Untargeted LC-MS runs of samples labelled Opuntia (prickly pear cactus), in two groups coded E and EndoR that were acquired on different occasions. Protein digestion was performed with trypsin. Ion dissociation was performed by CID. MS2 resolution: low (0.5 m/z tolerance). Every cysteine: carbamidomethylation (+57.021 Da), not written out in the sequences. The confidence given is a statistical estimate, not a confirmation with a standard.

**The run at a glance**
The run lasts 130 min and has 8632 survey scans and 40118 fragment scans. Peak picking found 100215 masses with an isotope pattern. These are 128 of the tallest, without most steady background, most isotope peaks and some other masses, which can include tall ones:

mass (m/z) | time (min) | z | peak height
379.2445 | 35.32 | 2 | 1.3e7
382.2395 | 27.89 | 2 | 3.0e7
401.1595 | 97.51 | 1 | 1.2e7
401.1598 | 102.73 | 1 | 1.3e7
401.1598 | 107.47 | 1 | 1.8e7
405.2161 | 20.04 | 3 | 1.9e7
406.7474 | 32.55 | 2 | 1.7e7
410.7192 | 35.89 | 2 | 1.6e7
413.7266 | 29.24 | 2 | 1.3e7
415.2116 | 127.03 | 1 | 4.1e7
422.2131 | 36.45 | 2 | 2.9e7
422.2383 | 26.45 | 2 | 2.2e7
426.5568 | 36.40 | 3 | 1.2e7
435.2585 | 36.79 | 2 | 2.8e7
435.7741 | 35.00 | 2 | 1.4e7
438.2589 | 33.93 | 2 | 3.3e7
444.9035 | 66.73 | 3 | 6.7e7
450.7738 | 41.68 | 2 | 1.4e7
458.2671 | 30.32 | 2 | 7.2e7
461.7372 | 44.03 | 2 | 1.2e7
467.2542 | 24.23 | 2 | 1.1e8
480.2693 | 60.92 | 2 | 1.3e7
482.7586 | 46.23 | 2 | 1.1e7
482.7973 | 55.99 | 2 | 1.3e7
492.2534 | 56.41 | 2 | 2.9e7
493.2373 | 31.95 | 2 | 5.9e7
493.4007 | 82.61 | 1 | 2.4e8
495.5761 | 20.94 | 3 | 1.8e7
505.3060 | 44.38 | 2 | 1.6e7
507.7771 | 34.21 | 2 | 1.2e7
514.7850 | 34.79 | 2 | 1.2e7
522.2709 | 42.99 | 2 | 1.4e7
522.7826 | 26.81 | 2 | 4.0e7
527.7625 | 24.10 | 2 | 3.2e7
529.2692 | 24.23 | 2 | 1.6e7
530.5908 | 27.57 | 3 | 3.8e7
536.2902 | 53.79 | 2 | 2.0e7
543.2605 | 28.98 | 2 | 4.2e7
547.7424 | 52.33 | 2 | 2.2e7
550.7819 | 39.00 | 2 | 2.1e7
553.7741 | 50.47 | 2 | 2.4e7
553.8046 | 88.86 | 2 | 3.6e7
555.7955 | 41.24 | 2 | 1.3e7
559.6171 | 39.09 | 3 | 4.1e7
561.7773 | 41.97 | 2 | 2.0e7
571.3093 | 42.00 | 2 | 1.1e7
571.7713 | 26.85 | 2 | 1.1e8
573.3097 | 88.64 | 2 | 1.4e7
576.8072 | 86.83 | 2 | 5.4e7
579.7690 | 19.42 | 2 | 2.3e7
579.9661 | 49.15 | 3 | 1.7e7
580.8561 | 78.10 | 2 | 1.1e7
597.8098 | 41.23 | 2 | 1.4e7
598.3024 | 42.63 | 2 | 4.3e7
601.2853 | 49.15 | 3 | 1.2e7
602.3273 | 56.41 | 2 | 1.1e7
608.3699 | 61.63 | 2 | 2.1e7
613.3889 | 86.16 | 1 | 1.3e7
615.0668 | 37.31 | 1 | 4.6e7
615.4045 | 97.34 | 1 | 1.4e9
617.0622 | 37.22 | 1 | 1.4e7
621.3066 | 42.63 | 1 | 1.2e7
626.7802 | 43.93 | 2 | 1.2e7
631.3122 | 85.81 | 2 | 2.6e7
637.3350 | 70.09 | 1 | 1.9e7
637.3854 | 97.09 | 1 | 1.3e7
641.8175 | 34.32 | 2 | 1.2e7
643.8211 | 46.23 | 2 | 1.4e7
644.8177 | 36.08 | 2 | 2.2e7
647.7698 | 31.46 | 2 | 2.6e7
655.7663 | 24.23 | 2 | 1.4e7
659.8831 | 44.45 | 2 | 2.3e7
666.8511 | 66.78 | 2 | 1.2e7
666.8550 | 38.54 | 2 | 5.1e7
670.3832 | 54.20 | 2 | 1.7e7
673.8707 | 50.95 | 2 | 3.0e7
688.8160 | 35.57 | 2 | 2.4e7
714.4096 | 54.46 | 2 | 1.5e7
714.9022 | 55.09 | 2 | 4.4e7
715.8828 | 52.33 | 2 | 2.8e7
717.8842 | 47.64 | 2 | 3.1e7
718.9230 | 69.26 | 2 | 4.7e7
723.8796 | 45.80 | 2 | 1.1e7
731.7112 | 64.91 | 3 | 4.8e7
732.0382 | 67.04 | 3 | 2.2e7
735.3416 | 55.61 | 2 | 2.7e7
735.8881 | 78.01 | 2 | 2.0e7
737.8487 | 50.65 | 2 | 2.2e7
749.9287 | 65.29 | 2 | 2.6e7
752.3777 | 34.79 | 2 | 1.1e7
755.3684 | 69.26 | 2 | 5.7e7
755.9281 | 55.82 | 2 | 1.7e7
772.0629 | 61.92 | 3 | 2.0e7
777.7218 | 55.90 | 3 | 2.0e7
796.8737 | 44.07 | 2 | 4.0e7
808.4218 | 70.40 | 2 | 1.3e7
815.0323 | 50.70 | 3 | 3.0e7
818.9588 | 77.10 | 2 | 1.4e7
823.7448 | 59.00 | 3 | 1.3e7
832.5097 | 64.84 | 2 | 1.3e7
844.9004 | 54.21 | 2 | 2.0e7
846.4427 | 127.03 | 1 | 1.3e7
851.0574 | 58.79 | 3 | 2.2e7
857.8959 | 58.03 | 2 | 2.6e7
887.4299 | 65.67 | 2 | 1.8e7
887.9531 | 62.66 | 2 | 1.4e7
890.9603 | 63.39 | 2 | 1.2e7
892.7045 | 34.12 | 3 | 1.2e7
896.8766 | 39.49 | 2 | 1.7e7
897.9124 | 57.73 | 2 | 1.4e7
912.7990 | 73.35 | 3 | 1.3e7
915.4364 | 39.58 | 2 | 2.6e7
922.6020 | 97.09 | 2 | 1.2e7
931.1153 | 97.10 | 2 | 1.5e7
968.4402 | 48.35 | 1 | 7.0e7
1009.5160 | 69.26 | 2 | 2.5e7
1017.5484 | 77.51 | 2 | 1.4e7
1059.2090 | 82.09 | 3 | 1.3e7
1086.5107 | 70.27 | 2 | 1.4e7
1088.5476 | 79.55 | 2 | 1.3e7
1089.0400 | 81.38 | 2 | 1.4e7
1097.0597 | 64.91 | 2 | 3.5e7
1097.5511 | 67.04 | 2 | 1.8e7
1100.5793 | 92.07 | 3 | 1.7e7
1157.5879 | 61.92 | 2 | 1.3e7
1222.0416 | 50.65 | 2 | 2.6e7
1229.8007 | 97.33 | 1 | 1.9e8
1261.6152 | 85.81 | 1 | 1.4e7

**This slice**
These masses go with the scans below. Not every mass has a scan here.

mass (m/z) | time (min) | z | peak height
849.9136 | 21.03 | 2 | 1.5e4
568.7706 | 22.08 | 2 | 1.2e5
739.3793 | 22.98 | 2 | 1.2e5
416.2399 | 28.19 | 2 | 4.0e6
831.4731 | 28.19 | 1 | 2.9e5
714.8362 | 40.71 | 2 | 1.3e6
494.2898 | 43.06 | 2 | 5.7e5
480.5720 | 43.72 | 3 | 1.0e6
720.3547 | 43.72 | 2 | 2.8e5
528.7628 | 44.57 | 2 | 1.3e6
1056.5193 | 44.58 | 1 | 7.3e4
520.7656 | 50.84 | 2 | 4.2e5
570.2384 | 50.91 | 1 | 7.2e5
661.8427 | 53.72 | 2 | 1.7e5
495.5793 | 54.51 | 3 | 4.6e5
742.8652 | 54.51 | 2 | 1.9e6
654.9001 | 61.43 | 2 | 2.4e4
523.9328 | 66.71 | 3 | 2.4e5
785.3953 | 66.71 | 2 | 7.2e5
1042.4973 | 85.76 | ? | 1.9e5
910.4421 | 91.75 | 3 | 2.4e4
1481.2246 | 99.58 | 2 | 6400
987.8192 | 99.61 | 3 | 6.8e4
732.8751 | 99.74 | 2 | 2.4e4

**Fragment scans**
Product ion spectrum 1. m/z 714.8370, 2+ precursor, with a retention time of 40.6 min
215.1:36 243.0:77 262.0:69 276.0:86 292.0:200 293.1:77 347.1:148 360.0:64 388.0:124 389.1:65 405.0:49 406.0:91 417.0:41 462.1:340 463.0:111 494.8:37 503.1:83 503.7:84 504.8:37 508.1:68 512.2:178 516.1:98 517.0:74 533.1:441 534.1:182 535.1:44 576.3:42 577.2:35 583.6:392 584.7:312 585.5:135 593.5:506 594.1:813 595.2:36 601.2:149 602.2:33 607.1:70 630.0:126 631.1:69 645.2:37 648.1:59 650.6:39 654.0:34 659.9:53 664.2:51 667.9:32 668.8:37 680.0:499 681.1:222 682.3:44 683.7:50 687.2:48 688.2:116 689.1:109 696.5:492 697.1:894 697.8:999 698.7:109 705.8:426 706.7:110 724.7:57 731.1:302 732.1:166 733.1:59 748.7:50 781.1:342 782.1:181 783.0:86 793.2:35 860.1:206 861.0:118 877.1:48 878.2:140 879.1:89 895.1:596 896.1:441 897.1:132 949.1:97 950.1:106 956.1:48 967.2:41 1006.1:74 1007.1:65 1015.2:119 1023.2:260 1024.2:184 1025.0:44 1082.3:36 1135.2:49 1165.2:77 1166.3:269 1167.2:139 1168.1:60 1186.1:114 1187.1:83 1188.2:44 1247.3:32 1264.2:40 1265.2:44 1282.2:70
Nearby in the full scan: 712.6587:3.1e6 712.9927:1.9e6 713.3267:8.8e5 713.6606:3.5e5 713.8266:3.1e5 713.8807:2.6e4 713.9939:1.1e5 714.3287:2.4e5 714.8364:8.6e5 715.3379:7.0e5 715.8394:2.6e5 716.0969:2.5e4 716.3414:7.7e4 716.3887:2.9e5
Peptide candidates:
  ELYQNTFADAEK: 99%
Fragment matches:
276.0: y2
347.1: y3
462.1: y4
533.1: y5
680.0: y6
781.1: y7
895.1: y8
1023.2: y9
512.2: y9^2
1186.1: y10
594.1: y10^2
243.0: b2
406.0: b3
648.1: b5
967.2: b8
1082.3: b9
877.1: y8-H2O
1006.1: y9-NH3
388.0: b3-H2O
516.1: b4-H2O
630.0: b5-H2O
731.1: b6-H2O
949.1: b8-H2O
950.1: b8-NH3
1135.2: b10-H2O
1264.2: b11-H2O
1265.2: b11-NH3
878.2: b7-H2O or y8-NH3
705.8: p-H2O^2
463.0: y4 isotope
681.1: y6 isotope
782.1: y7 isotope
1024.2: y9 isotope
1187.1: y10 isotope

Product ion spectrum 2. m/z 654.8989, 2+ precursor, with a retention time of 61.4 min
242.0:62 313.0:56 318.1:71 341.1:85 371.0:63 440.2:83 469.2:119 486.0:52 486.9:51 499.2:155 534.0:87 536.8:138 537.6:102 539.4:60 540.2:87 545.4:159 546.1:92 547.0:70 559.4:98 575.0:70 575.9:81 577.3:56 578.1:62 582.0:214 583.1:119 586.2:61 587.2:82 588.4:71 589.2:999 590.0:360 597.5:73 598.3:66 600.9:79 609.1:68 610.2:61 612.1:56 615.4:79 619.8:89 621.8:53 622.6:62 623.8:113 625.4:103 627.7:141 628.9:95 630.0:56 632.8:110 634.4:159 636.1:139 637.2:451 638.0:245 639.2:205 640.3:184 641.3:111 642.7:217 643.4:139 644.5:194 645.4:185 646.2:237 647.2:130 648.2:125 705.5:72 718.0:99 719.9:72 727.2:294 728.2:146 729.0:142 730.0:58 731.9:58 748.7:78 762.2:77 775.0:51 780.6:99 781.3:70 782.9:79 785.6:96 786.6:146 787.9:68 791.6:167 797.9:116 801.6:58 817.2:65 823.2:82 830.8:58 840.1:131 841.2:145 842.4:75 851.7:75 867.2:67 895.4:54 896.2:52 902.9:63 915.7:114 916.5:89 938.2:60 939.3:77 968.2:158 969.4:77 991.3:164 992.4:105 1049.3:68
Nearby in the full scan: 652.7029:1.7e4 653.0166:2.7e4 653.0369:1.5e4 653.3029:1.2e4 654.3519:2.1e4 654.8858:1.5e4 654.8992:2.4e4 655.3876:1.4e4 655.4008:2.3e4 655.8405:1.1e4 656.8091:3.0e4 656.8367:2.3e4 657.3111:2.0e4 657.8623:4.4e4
Peptide candidates:
  LGAVGAIAPEILGK: 95%
Fragment matches:
727.2: y7
840.1: y8
968.2: y10
242.0: b3
341.1: b4
469.2: b6
582.0: b7
1049.3: y11-H2O
589.2: y13-H2O^2
313.0: a4
728.2: y7 isotope
969.4: y10 isotope

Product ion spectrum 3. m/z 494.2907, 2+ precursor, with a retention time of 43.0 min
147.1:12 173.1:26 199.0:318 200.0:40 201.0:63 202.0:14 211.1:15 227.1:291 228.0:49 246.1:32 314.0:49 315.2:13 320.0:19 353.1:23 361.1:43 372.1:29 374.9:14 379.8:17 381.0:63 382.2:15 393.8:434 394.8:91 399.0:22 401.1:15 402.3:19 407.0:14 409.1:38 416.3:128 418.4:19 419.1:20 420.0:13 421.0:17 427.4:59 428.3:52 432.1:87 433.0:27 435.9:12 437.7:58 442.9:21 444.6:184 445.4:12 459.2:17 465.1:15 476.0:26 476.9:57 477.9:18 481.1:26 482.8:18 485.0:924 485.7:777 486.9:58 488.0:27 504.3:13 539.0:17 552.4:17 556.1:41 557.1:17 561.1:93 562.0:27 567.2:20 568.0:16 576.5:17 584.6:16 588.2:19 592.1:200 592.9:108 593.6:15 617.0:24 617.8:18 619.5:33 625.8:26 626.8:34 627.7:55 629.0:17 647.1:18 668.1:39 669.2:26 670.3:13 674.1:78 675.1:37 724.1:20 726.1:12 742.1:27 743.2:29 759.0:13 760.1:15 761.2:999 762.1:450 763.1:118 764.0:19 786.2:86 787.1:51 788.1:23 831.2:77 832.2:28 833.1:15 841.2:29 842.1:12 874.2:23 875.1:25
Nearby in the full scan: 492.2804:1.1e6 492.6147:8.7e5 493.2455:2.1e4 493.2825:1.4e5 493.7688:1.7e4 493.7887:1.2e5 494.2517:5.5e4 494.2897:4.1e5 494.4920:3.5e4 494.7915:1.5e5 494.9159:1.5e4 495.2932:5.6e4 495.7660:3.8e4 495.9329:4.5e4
Peptide candidates:
  LLSLEGEVK: 99%
Fragment matches:
246.1: y2
432.1: y4
561.1: y5
674.1: y6
761.2: y7
874.2: y8
227.1: b2
314.0: b3
556.1: b5
742.1: b7
841.2: b8
743.2: y7-H2O
409.1: b4-H2O
724.1: b7-H2O
199.0: a2
485.0: p-H2O^2
433.0: y4 isotope
557.1: b5 isotope
562.0: y5 isotope
675.1: y6 isotope
762.1: y7 isotope
842.1: b8 isotope

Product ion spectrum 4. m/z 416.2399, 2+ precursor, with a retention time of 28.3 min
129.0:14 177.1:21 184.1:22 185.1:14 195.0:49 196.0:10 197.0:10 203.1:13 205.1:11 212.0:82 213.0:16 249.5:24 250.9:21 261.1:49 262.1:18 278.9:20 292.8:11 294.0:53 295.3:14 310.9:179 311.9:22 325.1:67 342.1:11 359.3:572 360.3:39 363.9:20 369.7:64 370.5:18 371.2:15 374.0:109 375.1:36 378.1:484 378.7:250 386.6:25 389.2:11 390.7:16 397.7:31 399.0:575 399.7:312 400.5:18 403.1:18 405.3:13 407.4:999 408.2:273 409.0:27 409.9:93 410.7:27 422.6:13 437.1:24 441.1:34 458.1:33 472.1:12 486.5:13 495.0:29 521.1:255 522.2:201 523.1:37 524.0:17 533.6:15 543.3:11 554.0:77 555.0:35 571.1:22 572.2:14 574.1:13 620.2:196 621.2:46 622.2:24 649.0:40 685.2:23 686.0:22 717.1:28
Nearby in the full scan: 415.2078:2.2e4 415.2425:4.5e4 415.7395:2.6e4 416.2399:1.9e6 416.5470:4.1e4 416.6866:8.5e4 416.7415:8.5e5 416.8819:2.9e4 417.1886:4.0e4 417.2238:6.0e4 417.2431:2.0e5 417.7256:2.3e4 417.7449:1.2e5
Peptide candidates:
  NPVFINK: 90%
Fragment matches:
374.0: y3
521.1: y4
620.2: y5
359.3: y6^2
212.0: b2
310.9: b3
458.1: b4
571.1: b5
685.2: b6
294.0: b3-NH3
441.1: b4-NH3
554.0: b5-NH3
407.4: p-H2O^2
375.1: y3 isotope
555.0: b5-NH3 isotope
621.2: y5 isotope

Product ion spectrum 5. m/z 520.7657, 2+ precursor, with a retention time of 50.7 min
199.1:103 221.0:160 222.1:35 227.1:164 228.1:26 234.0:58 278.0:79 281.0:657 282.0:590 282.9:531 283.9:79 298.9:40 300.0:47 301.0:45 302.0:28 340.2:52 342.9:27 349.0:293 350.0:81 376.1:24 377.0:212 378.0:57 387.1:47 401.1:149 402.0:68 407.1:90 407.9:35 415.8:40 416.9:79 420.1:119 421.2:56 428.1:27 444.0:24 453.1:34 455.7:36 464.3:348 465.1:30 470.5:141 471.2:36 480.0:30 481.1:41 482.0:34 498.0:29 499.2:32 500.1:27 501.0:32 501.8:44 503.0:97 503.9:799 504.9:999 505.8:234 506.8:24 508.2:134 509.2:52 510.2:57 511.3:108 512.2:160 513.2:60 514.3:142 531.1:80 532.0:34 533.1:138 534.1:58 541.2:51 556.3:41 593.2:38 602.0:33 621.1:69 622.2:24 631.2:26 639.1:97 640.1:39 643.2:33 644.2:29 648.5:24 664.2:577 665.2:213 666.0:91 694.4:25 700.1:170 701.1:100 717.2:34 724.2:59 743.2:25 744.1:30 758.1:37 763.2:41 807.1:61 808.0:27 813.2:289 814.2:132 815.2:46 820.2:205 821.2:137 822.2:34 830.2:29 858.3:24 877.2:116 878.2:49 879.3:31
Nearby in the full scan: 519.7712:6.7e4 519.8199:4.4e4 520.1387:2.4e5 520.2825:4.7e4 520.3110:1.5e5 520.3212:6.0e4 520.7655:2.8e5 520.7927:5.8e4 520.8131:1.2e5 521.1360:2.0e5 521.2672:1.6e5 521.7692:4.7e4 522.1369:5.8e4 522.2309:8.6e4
Peptide candidates:
  YGGVMLWSK: 99%
Fragment matches:
234.0: y2
420.1: y3
533.1: y4
664.2: y5
763.2: y6
820.2: y7
877.2: y8
221.0: b2
278.0: b3
377.0: b4
508.2: b5
621.1: b6
349.0: a4
378.0: b4 isotope
509.2: b5 isotope
534.1: y4 isotope
622.2: b6 isotope
665.2: y5 isotope
821.2: y7 isotope
878.2: y8 isotope

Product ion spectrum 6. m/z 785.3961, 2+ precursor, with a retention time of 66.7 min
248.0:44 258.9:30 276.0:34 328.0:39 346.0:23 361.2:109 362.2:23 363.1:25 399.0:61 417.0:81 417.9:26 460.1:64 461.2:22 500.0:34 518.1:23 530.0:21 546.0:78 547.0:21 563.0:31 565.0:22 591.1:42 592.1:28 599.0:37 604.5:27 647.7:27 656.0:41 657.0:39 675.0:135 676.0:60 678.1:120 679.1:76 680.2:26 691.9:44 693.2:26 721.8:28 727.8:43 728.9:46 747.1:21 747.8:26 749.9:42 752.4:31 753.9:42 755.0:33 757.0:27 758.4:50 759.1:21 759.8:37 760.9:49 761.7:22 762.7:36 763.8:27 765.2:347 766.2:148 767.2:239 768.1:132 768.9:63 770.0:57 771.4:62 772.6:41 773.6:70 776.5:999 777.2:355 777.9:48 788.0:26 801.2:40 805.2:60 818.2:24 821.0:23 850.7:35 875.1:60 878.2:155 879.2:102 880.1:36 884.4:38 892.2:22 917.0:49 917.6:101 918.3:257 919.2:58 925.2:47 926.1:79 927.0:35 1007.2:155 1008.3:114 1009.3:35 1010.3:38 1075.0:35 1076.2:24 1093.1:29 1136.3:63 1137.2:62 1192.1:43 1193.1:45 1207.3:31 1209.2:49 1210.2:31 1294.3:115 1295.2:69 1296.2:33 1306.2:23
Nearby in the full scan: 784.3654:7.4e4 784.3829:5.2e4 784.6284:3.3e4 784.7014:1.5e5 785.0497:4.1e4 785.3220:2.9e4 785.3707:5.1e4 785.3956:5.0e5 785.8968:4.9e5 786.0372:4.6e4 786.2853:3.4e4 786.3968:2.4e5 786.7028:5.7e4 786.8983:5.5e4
Peptide candidates:
  QFSAEEISSMVLTK: 99%
Fragment matches:
361.2: y3
460.1: y4
591.1: y5
678.1: y6
765.2: y7
878.2: y8
1007.2: y9
1136.3: y10
1294.3: y12
276.0: b2
363.1: b3
563.0: b5
805.2: b7
892.2: b8
1209.2: b11
747.1: y7-H2O
258.9: b2-NH3
346.0: b3-NH3
417.0: b4-NH3
546.0: b5-NH3
675.0: b6-NH3
875.1: b8-NH3
776.5: p-H2O^2
362.2: y3 isotope
417.9: b4-NH3 isotope
461.2: y4 isotope
547.0: b5-NH3 isotope
676.0: b6-NH3 isotope
766.2: y7 isotope
879.2: y8 isotope
1008.3: y9 isotope
1210.2: b11 isotope
1295.2: y12 isotope

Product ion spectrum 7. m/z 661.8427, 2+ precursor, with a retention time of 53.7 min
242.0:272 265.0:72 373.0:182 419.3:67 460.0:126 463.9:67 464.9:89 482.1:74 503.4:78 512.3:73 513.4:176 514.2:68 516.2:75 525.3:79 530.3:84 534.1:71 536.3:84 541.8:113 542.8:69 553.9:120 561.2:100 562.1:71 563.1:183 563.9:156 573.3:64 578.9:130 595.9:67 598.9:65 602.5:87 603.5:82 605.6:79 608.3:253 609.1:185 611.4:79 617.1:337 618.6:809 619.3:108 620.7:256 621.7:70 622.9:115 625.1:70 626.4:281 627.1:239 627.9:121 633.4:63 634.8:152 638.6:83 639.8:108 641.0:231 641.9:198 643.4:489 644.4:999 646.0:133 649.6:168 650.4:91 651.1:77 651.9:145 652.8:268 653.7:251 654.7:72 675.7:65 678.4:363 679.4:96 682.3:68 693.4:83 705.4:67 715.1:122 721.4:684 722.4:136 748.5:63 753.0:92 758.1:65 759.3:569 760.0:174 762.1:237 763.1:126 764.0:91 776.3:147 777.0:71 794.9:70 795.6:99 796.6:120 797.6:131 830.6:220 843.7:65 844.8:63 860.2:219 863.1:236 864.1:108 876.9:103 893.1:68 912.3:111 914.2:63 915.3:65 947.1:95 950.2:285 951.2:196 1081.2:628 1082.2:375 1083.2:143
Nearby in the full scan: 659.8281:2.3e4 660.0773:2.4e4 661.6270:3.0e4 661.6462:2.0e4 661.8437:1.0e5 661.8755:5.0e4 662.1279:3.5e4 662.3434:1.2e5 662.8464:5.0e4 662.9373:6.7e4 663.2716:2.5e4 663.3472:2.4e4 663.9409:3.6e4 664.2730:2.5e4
Peptide candidates:
  LQMSTTPFLER: 95%
Fragment matches:
762.1: y6
863.1: y7
950.2: y8
1081.2: y9
242.0: b2
373.0: b3
460.0: b4
561.2: b5
759.3: b7
652.8: p-H2O^2
763.1: y6 isotope
864.1: y7 isotope
951.2: y8 isotope
1082.2: y9 isotope

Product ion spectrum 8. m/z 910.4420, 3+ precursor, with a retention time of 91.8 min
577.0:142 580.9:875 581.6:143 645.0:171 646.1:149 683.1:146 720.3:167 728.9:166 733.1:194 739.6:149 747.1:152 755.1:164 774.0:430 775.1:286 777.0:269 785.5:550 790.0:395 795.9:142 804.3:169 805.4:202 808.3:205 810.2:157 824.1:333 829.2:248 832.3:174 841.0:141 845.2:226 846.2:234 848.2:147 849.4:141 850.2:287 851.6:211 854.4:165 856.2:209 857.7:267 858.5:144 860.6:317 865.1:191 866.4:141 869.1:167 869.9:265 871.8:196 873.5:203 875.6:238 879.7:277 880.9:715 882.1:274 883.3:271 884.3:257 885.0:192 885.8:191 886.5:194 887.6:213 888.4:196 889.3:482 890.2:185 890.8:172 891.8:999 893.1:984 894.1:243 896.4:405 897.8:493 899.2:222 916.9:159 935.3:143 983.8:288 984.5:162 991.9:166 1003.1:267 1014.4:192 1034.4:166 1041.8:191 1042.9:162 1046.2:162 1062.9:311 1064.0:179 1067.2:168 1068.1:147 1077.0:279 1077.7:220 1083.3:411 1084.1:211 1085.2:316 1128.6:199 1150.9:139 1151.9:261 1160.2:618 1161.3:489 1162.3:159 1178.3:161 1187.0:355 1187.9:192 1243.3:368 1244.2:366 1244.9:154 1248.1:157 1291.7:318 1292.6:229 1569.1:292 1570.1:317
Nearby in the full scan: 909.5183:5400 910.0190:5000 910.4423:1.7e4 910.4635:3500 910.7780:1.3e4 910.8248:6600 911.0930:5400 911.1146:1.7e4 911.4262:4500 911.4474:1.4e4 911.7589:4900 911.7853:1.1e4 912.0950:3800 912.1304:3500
Peptide candidates:
  EYNGIFWQEECIPFFQNVALPK: 45%
  anything else: 55%
Fragment matches:
580.9: y10^2
1077.0: y17^2
728.9: b11^2
785.5: b12^2
1151.9: b18^2
1187.0: b19^2

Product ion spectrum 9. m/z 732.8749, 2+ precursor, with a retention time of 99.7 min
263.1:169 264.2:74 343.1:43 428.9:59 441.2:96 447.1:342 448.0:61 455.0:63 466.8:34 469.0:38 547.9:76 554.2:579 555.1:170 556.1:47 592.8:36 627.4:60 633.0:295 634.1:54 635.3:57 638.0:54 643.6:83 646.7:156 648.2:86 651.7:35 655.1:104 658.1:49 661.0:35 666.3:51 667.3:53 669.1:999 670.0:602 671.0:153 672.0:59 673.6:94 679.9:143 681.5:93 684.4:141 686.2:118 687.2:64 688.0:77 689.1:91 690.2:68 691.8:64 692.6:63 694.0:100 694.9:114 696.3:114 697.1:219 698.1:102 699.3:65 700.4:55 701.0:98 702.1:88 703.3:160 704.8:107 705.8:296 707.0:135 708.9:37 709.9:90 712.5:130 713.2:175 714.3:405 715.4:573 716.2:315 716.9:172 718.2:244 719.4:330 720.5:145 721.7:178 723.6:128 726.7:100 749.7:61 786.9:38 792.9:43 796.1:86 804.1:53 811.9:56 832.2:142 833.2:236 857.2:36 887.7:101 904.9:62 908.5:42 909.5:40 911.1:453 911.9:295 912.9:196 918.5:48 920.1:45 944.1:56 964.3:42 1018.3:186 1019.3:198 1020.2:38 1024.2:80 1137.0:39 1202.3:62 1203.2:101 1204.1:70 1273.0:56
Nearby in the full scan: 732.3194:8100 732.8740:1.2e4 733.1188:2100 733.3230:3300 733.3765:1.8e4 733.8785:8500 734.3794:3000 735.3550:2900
Peptide candidates:
  EVVLLDYWPSPF: 90%
Fragment matches:
263.1: y2
447.1: y4
633.0: y5
796.1: y6
911.1: y7
1024.2: y8
441.2: b4
554.2: b5
669.1: b6
832.2: b7
1018.3: b8
1202.3: b10
723.6: p-H2O^2
448.0: y4 isotope
555.1: b5 isotope
634.1: y5 isotope
911.9: y7 isotope

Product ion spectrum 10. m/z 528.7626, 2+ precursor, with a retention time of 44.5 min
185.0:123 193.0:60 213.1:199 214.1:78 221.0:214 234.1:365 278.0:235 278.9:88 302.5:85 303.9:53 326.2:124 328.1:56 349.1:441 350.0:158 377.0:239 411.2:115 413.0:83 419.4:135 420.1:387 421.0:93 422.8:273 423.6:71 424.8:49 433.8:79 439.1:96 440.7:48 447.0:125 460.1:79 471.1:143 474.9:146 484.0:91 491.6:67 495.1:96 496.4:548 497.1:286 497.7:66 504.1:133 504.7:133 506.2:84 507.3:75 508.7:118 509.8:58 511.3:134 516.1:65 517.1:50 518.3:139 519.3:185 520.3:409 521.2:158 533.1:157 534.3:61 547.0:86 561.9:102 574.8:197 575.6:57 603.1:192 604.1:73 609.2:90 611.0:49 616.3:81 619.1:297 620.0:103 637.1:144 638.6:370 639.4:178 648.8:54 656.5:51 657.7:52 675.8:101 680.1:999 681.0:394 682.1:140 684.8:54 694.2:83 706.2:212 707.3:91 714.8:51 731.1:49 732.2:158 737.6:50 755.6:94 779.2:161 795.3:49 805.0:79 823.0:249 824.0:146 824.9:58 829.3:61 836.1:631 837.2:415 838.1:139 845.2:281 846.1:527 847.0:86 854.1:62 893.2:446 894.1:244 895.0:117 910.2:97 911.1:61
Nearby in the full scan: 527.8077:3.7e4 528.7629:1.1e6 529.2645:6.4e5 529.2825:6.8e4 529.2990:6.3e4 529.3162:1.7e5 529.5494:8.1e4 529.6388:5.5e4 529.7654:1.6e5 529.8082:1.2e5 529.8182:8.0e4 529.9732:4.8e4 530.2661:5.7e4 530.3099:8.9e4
Relative to scan 5, this peptide measures about 15.99 Da heavier. Shared peaks include scan 5's b2, b3, b4, y2, y3 and y4. Shifted by that mass: that scan's b6 to 637.1, y5 to 680.1, y6 to 779.2, y7 to 836.1, y8 to 893.2.
Peptide candidates:
  YGGVM(+15.99)LWSK: 99%
Fragment matches:
234.1: y2
420.1: y3
533.1: y4
680.1: y5
779.2: y6
836.1: y7
893.2: y8
221.0: b2
278.0: b3
377.0: b4
637.1: b6
910.2: b8
516.1: y4-NH3
619.1: b6-H2O
193.0: a2
421.0: y3 isotope
534.3: y4 isotope
620.0: b6-H2O isotope
681.0: y5 isotope
837.2: y7 isotope
894.1: y8 isotope
911.1: b8 isotope

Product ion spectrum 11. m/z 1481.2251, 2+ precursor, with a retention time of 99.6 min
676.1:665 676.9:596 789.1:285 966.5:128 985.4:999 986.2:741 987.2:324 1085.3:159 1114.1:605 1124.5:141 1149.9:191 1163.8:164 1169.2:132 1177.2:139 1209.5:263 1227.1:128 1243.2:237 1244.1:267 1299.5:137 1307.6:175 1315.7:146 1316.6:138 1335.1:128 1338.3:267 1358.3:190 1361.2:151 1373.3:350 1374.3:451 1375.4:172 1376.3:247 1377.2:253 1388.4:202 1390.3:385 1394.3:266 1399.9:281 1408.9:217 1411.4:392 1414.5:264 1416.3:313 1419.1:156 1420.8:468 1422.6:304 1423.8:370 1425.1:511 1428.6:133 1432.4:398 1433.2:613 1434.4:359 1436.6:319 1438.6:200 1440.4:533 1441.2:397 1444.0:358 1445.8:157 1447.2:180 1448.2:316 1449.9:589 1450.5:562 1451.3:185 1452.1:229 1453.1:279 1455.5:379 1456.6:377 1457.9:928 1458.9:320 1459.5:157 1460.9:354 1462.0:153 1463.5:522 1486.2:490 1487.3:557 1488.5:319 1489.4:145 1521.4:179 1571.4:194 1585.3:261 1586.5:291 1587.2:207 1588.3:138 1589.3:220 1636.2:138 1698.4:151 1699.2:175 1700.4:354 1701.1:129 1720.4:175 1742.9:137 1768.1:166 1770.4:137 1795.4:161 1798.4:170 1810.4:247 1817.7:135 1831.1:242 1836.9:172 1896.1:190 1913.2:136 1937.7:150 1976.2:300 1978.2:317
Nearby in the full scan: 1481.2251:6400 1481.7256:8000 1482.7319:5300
Peptide candidates:
  TICEDSDPMDVLVLMQEPVLPGSFLR: 90%
Fragment matches:
676.1: y6
789.1: y7
985.4: y9
1374.3: y24^2
1376.3: b12
1358.3: b12-H2O
986.2: y9 isotope
1377.2: b12 isotope

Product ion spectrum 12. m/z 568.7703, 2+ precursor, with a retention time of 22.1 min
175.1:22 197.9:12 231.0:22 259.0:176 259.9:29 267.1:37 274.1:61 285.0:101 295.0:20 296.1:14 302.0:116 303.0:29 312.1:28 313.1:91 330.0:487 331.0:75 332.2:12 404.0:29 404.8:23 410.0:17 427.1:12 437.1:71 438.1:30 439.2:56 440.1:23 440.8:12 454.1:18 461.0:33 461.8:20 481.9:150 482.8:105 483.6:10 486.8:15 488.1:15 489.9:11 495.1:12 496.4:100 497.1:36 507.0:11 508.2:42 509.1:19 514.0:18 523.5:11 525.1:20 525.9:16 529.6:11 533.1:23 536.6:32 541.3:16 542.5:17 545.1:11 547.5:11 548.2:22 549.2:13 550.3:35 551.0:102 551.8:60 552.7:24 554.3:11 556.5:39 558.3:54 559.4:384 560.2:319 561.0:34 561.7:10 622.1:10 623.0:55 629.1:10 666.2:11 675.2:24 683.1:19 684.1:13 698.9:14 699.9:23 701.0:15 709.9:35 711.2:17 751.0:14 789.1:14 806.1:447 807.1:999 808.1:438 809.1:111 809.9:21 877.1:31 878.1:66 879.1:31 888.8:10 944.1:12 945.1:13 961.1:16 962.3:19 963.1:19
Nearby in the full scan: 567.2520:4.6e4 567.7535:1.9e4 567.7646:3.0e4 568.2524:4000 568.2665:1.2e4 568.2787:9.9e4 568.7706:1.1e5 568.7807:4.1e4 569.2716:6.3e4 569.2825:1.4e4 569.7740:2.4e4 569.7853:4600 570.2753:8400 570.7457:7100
Peptide candidates:
  SGNAPSN(+0.98)AYVR: 98%
Fragment matches:
175.1: y1
274.1: y2
437.1: y3
508.2: y4
807.1: y7
259.0: b3
330.0: b4
313.1: b4-NH3
497.1: b6-NH3
231.0: a3
302.0: a4
559.4: p-H2O^2
509.1: y4 isotope
808.1: y7 isotope

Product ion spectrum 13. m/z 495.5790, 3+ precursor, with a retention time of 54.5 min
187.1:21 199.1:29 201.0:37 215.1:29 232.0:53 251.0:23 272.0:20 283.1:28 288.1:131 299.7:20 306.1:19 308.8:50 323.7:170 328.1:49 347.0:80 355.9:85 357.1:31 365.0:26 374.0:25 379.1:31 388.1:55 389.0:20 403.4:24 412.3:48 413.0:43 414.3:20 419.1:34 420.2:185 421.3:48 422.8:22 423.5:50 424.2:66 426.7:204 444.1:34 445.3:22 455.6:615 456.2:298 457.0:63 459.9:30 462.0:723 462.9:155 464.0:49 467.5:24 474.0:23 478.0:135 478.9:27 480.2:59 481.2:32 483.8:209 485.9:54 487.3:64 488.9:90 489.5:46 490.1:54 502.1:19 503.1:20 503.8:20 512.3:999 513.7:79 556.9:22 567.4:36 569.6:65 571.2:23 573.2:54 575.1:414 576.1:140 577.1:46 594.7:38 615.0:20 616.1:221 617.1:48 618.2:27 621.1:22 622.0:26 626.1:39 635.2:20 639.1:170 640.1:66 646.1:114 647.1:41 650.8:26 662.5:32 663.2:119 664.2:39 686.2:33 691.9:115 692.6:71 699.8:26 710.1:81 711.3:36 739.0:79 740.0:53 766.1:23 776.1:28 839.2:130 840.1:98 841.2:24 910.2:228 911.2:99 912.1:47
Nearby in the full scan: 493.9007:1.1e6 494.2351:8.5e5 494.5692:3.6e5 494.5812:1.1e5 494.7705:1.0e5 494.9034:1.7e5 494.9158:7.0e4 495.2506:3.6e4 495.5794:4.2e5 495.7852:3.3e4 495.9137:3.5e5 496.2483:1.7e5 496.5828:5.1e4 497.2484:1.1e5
Peptide candidates:
  PLEEGLAEAIDDGR: 99%
Fragment matches:
232.0: y2
347.0: y3
462.0: y4
575.1: y5
288.1: y5^2
646.1: y6
323.7: y6^2
423.5: y8^2
639.1: b6
710.1: b7
355.9: b7^2
839.2: b8
420.2: b8^2
910.2: b9
455.6: b9^2
512.3: b10^2
462.9: y4 isotope
576.1: y5 isotope
640.1: b6 isotope
647.1: y6 isotope
711.3: b7 isotope
911.2: b9 isotope

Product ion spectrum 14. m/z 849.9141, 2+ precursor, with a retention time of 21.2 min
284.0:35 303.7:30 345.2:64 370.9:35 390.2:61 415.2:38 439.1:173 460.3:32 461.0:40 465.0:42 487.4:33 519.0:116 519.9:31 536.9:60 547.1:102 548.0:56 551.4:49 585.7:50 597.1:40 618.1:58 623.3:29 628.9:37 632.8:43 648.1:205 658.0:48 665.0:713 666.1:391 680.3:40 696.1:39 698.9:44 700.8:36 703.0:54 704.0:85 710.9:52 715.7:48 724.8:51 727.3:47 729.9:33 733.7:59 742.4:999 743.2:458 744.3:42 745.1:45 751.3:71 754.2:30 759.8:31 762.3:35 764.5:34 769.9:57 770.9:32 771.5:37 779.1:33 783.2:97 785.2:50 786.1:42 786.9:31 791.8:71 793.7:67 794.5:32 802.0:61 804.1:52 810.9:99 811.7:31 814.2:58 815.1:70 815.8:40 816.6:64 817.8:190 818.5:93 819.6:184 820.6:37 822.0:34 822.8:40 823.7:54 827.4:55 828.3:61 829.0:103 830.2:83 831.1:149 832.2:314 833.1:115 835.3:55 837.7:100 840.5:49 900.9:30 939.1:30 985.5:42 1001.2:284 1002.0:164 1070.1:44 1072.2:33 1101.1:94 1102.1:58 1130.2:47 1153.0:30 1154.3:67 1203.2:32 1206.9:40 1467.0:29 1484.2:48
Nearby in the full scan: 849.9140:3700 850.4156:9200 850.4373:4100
Peptide candidates:
  SKPGEAGAPVEESPESK: 75%
  anything else: 25%
Fragment matches:
460.3: y4
547.1: y5
1001.2: y9
665.0: y13^2
742.4: y15^2
345.2: y3-H2O
680.3: b8-H2O
1002.0: y9 isotope

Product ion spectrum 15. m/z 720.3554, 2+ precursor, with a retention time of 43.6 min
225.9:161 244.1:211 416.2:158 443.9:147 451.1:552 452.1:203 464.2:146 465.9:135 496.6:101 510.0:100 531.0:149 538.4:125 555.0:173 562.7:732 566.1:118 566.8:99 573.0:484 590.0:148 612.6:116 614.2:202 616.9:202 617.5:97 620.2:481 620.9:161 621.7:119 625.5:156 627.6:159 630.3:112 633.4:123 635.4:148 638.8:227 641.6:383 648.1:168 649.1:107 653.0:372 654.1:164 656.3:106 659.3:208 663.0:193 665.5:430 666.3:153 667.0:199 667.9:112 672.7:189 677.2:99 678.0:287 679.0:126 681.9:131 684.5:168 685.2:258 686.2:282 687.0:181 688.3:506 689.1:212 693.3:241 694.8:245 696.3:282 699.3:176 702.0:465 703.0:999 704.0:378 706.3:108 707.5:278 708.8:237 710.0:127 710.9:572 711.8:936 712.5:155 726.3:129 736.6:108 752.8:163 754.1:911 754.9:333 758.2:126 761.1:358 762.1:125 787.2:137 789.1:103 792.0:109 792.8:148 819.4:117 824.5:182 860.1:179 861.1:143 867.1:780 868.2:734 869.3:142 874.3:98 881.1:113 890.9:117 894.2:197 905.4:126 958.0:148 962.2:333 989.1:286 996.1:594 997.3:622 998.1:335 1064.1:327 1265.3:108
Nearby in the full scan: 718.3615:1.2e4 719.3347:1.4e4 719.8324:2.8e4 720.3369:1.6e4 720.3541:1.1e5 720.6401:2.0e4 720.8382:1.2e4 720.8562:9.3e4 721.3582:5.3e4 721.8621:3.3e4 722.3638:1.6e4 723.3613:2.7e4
Peptide candidates:
  SLDKELTSDFER: 99%
Fragment matches:
451.1: y3
566.1: y4
653.0: y5
754.1: y6
867.1: y7
996.1: y8
562.7: y9^2
620.2: y10^2
443.9: b4
573.0: b5
686.2: b6
787.2: b7
874.3: b8
1265.3: b11
555.0: b5-H2O
710.9: p-H2O^2
452.1: y3 isotope
654.1: y5 isotope
754.9: y6 isotope

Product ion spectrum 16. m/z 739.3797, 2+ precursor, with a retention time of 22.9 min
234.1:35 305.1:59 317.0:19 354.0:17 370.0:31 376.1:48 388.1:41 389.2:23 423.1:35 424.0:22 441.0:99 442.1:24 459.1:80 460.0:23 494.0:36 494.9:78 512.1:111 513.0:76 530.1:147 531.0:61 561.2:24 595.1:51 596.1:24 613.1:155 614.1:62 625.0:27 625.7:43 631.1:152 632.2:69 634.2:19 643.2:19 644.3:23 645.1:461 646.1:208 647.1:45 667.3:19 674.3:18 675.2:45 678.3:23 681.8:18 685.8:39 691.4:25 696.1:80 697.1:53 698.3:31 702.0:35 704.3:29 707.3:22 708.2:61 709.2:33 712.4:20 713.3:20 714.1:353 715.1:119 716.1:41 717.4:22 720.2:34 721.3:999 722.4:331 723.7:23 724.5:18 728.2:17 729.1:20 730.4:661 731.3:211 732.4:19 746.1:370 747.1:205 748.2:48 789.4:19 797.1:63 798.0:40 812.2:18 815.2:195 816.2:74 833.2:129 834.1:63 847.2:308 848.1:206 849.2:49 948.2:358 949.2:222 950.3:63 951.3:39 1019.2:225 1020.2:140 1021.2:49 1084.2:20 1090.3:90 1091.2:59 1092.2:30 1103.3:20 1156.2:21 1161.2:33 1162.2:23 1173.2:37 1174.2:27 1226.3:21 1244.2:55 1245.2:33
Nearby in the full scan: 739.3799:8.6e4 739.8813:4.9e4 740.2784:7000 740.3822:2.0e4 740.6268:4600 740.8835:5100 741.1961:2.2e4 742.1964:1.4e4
Peptide candidates:
  SSAAAAATTTPTAAASK: 99%
Fragment matches:
305.1: y3
376.1: y4
645.1: y7
746.1: y8
847.2: y9
948.2: y10
1019.2: y11
1090.3: y12
696.1: y16^2
317.0: b4
388.1: b5
459.1: b6
530.1: b7
631.1: b8
833.2: b10
728.2: y8-H2O
729.1: y8-NH3
370.0: b5-H2O
441.0: b6-H2O
512.1: b7-H2O
613.1: b8-H2O
714.1: b9-H2O
815.2: b10-H2O
730.4: p-H2O^2
442.1: b6-H2O isotope
460.0: b6 isotope
614.1: b8-H2O isotope
632.2: b8 isotope
646.1: y7 isotope
715.1: b9-H2O isotope
747.1: y8 isotope
816.2: b10-H2O isotope
834.1: b10 isotope
848.1: y9 isotope
949.2: y10 isotope
1020.2: y11 isotope
1091.2: y12 isotope

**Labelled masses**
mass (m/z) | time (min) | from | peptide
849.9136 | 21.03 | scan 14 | SKPGEAGAPVEESPESK (uncertain)
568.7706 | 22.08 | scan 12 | SGNAPSN(+0.98)AYVR
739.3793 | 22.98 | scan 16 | SSAAAAATTTPTAAASK
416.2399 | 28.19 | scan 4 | NPVFINK
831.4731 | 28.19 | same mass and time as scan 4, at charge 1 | NPVFINK
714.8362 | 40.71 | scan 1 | ELYQNTFADAEK
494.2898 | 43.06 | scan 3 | LLSLEGEVK
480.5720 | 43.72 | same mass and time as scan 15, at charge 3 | SLDKELTSDFER
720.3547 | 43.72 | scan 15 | SLDKELTSDFER
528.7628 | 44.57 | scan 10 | YGGVM(+15.99)LWSK
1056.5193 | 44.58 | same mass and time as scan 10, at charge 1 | YGGVM(+15.99)LWSK
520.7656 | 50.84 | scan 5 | YGGVMLWSK
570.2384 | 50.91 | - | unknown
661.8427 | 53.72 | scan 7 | LQMSTTPFLER
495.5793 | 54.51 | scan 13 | PLEEGLAEAIDDGR
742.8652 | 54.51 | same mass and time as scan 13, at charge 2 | PLEEGLAEAIDDGR
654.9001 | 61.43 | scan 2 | LGAVGAIAPEILGK
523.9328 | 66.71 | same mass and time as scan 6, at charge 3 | QFSAEEISSMVLTK
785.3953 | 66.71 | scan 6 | QFSAEEISSMVLTK
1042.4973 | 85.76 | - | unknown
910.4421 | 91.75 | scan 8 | EYNGIFWQEECIPFFQNVALPK (only a guess)
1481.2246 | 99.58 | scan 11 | TICEDSDPMDVLVLMQEPVLPGSFLR
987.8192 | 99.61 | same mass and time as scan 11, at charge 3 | TICEDSDPMDVLVLMQEPVLPGSFLR
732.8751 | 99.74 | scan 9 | EVVLLDYWPSPF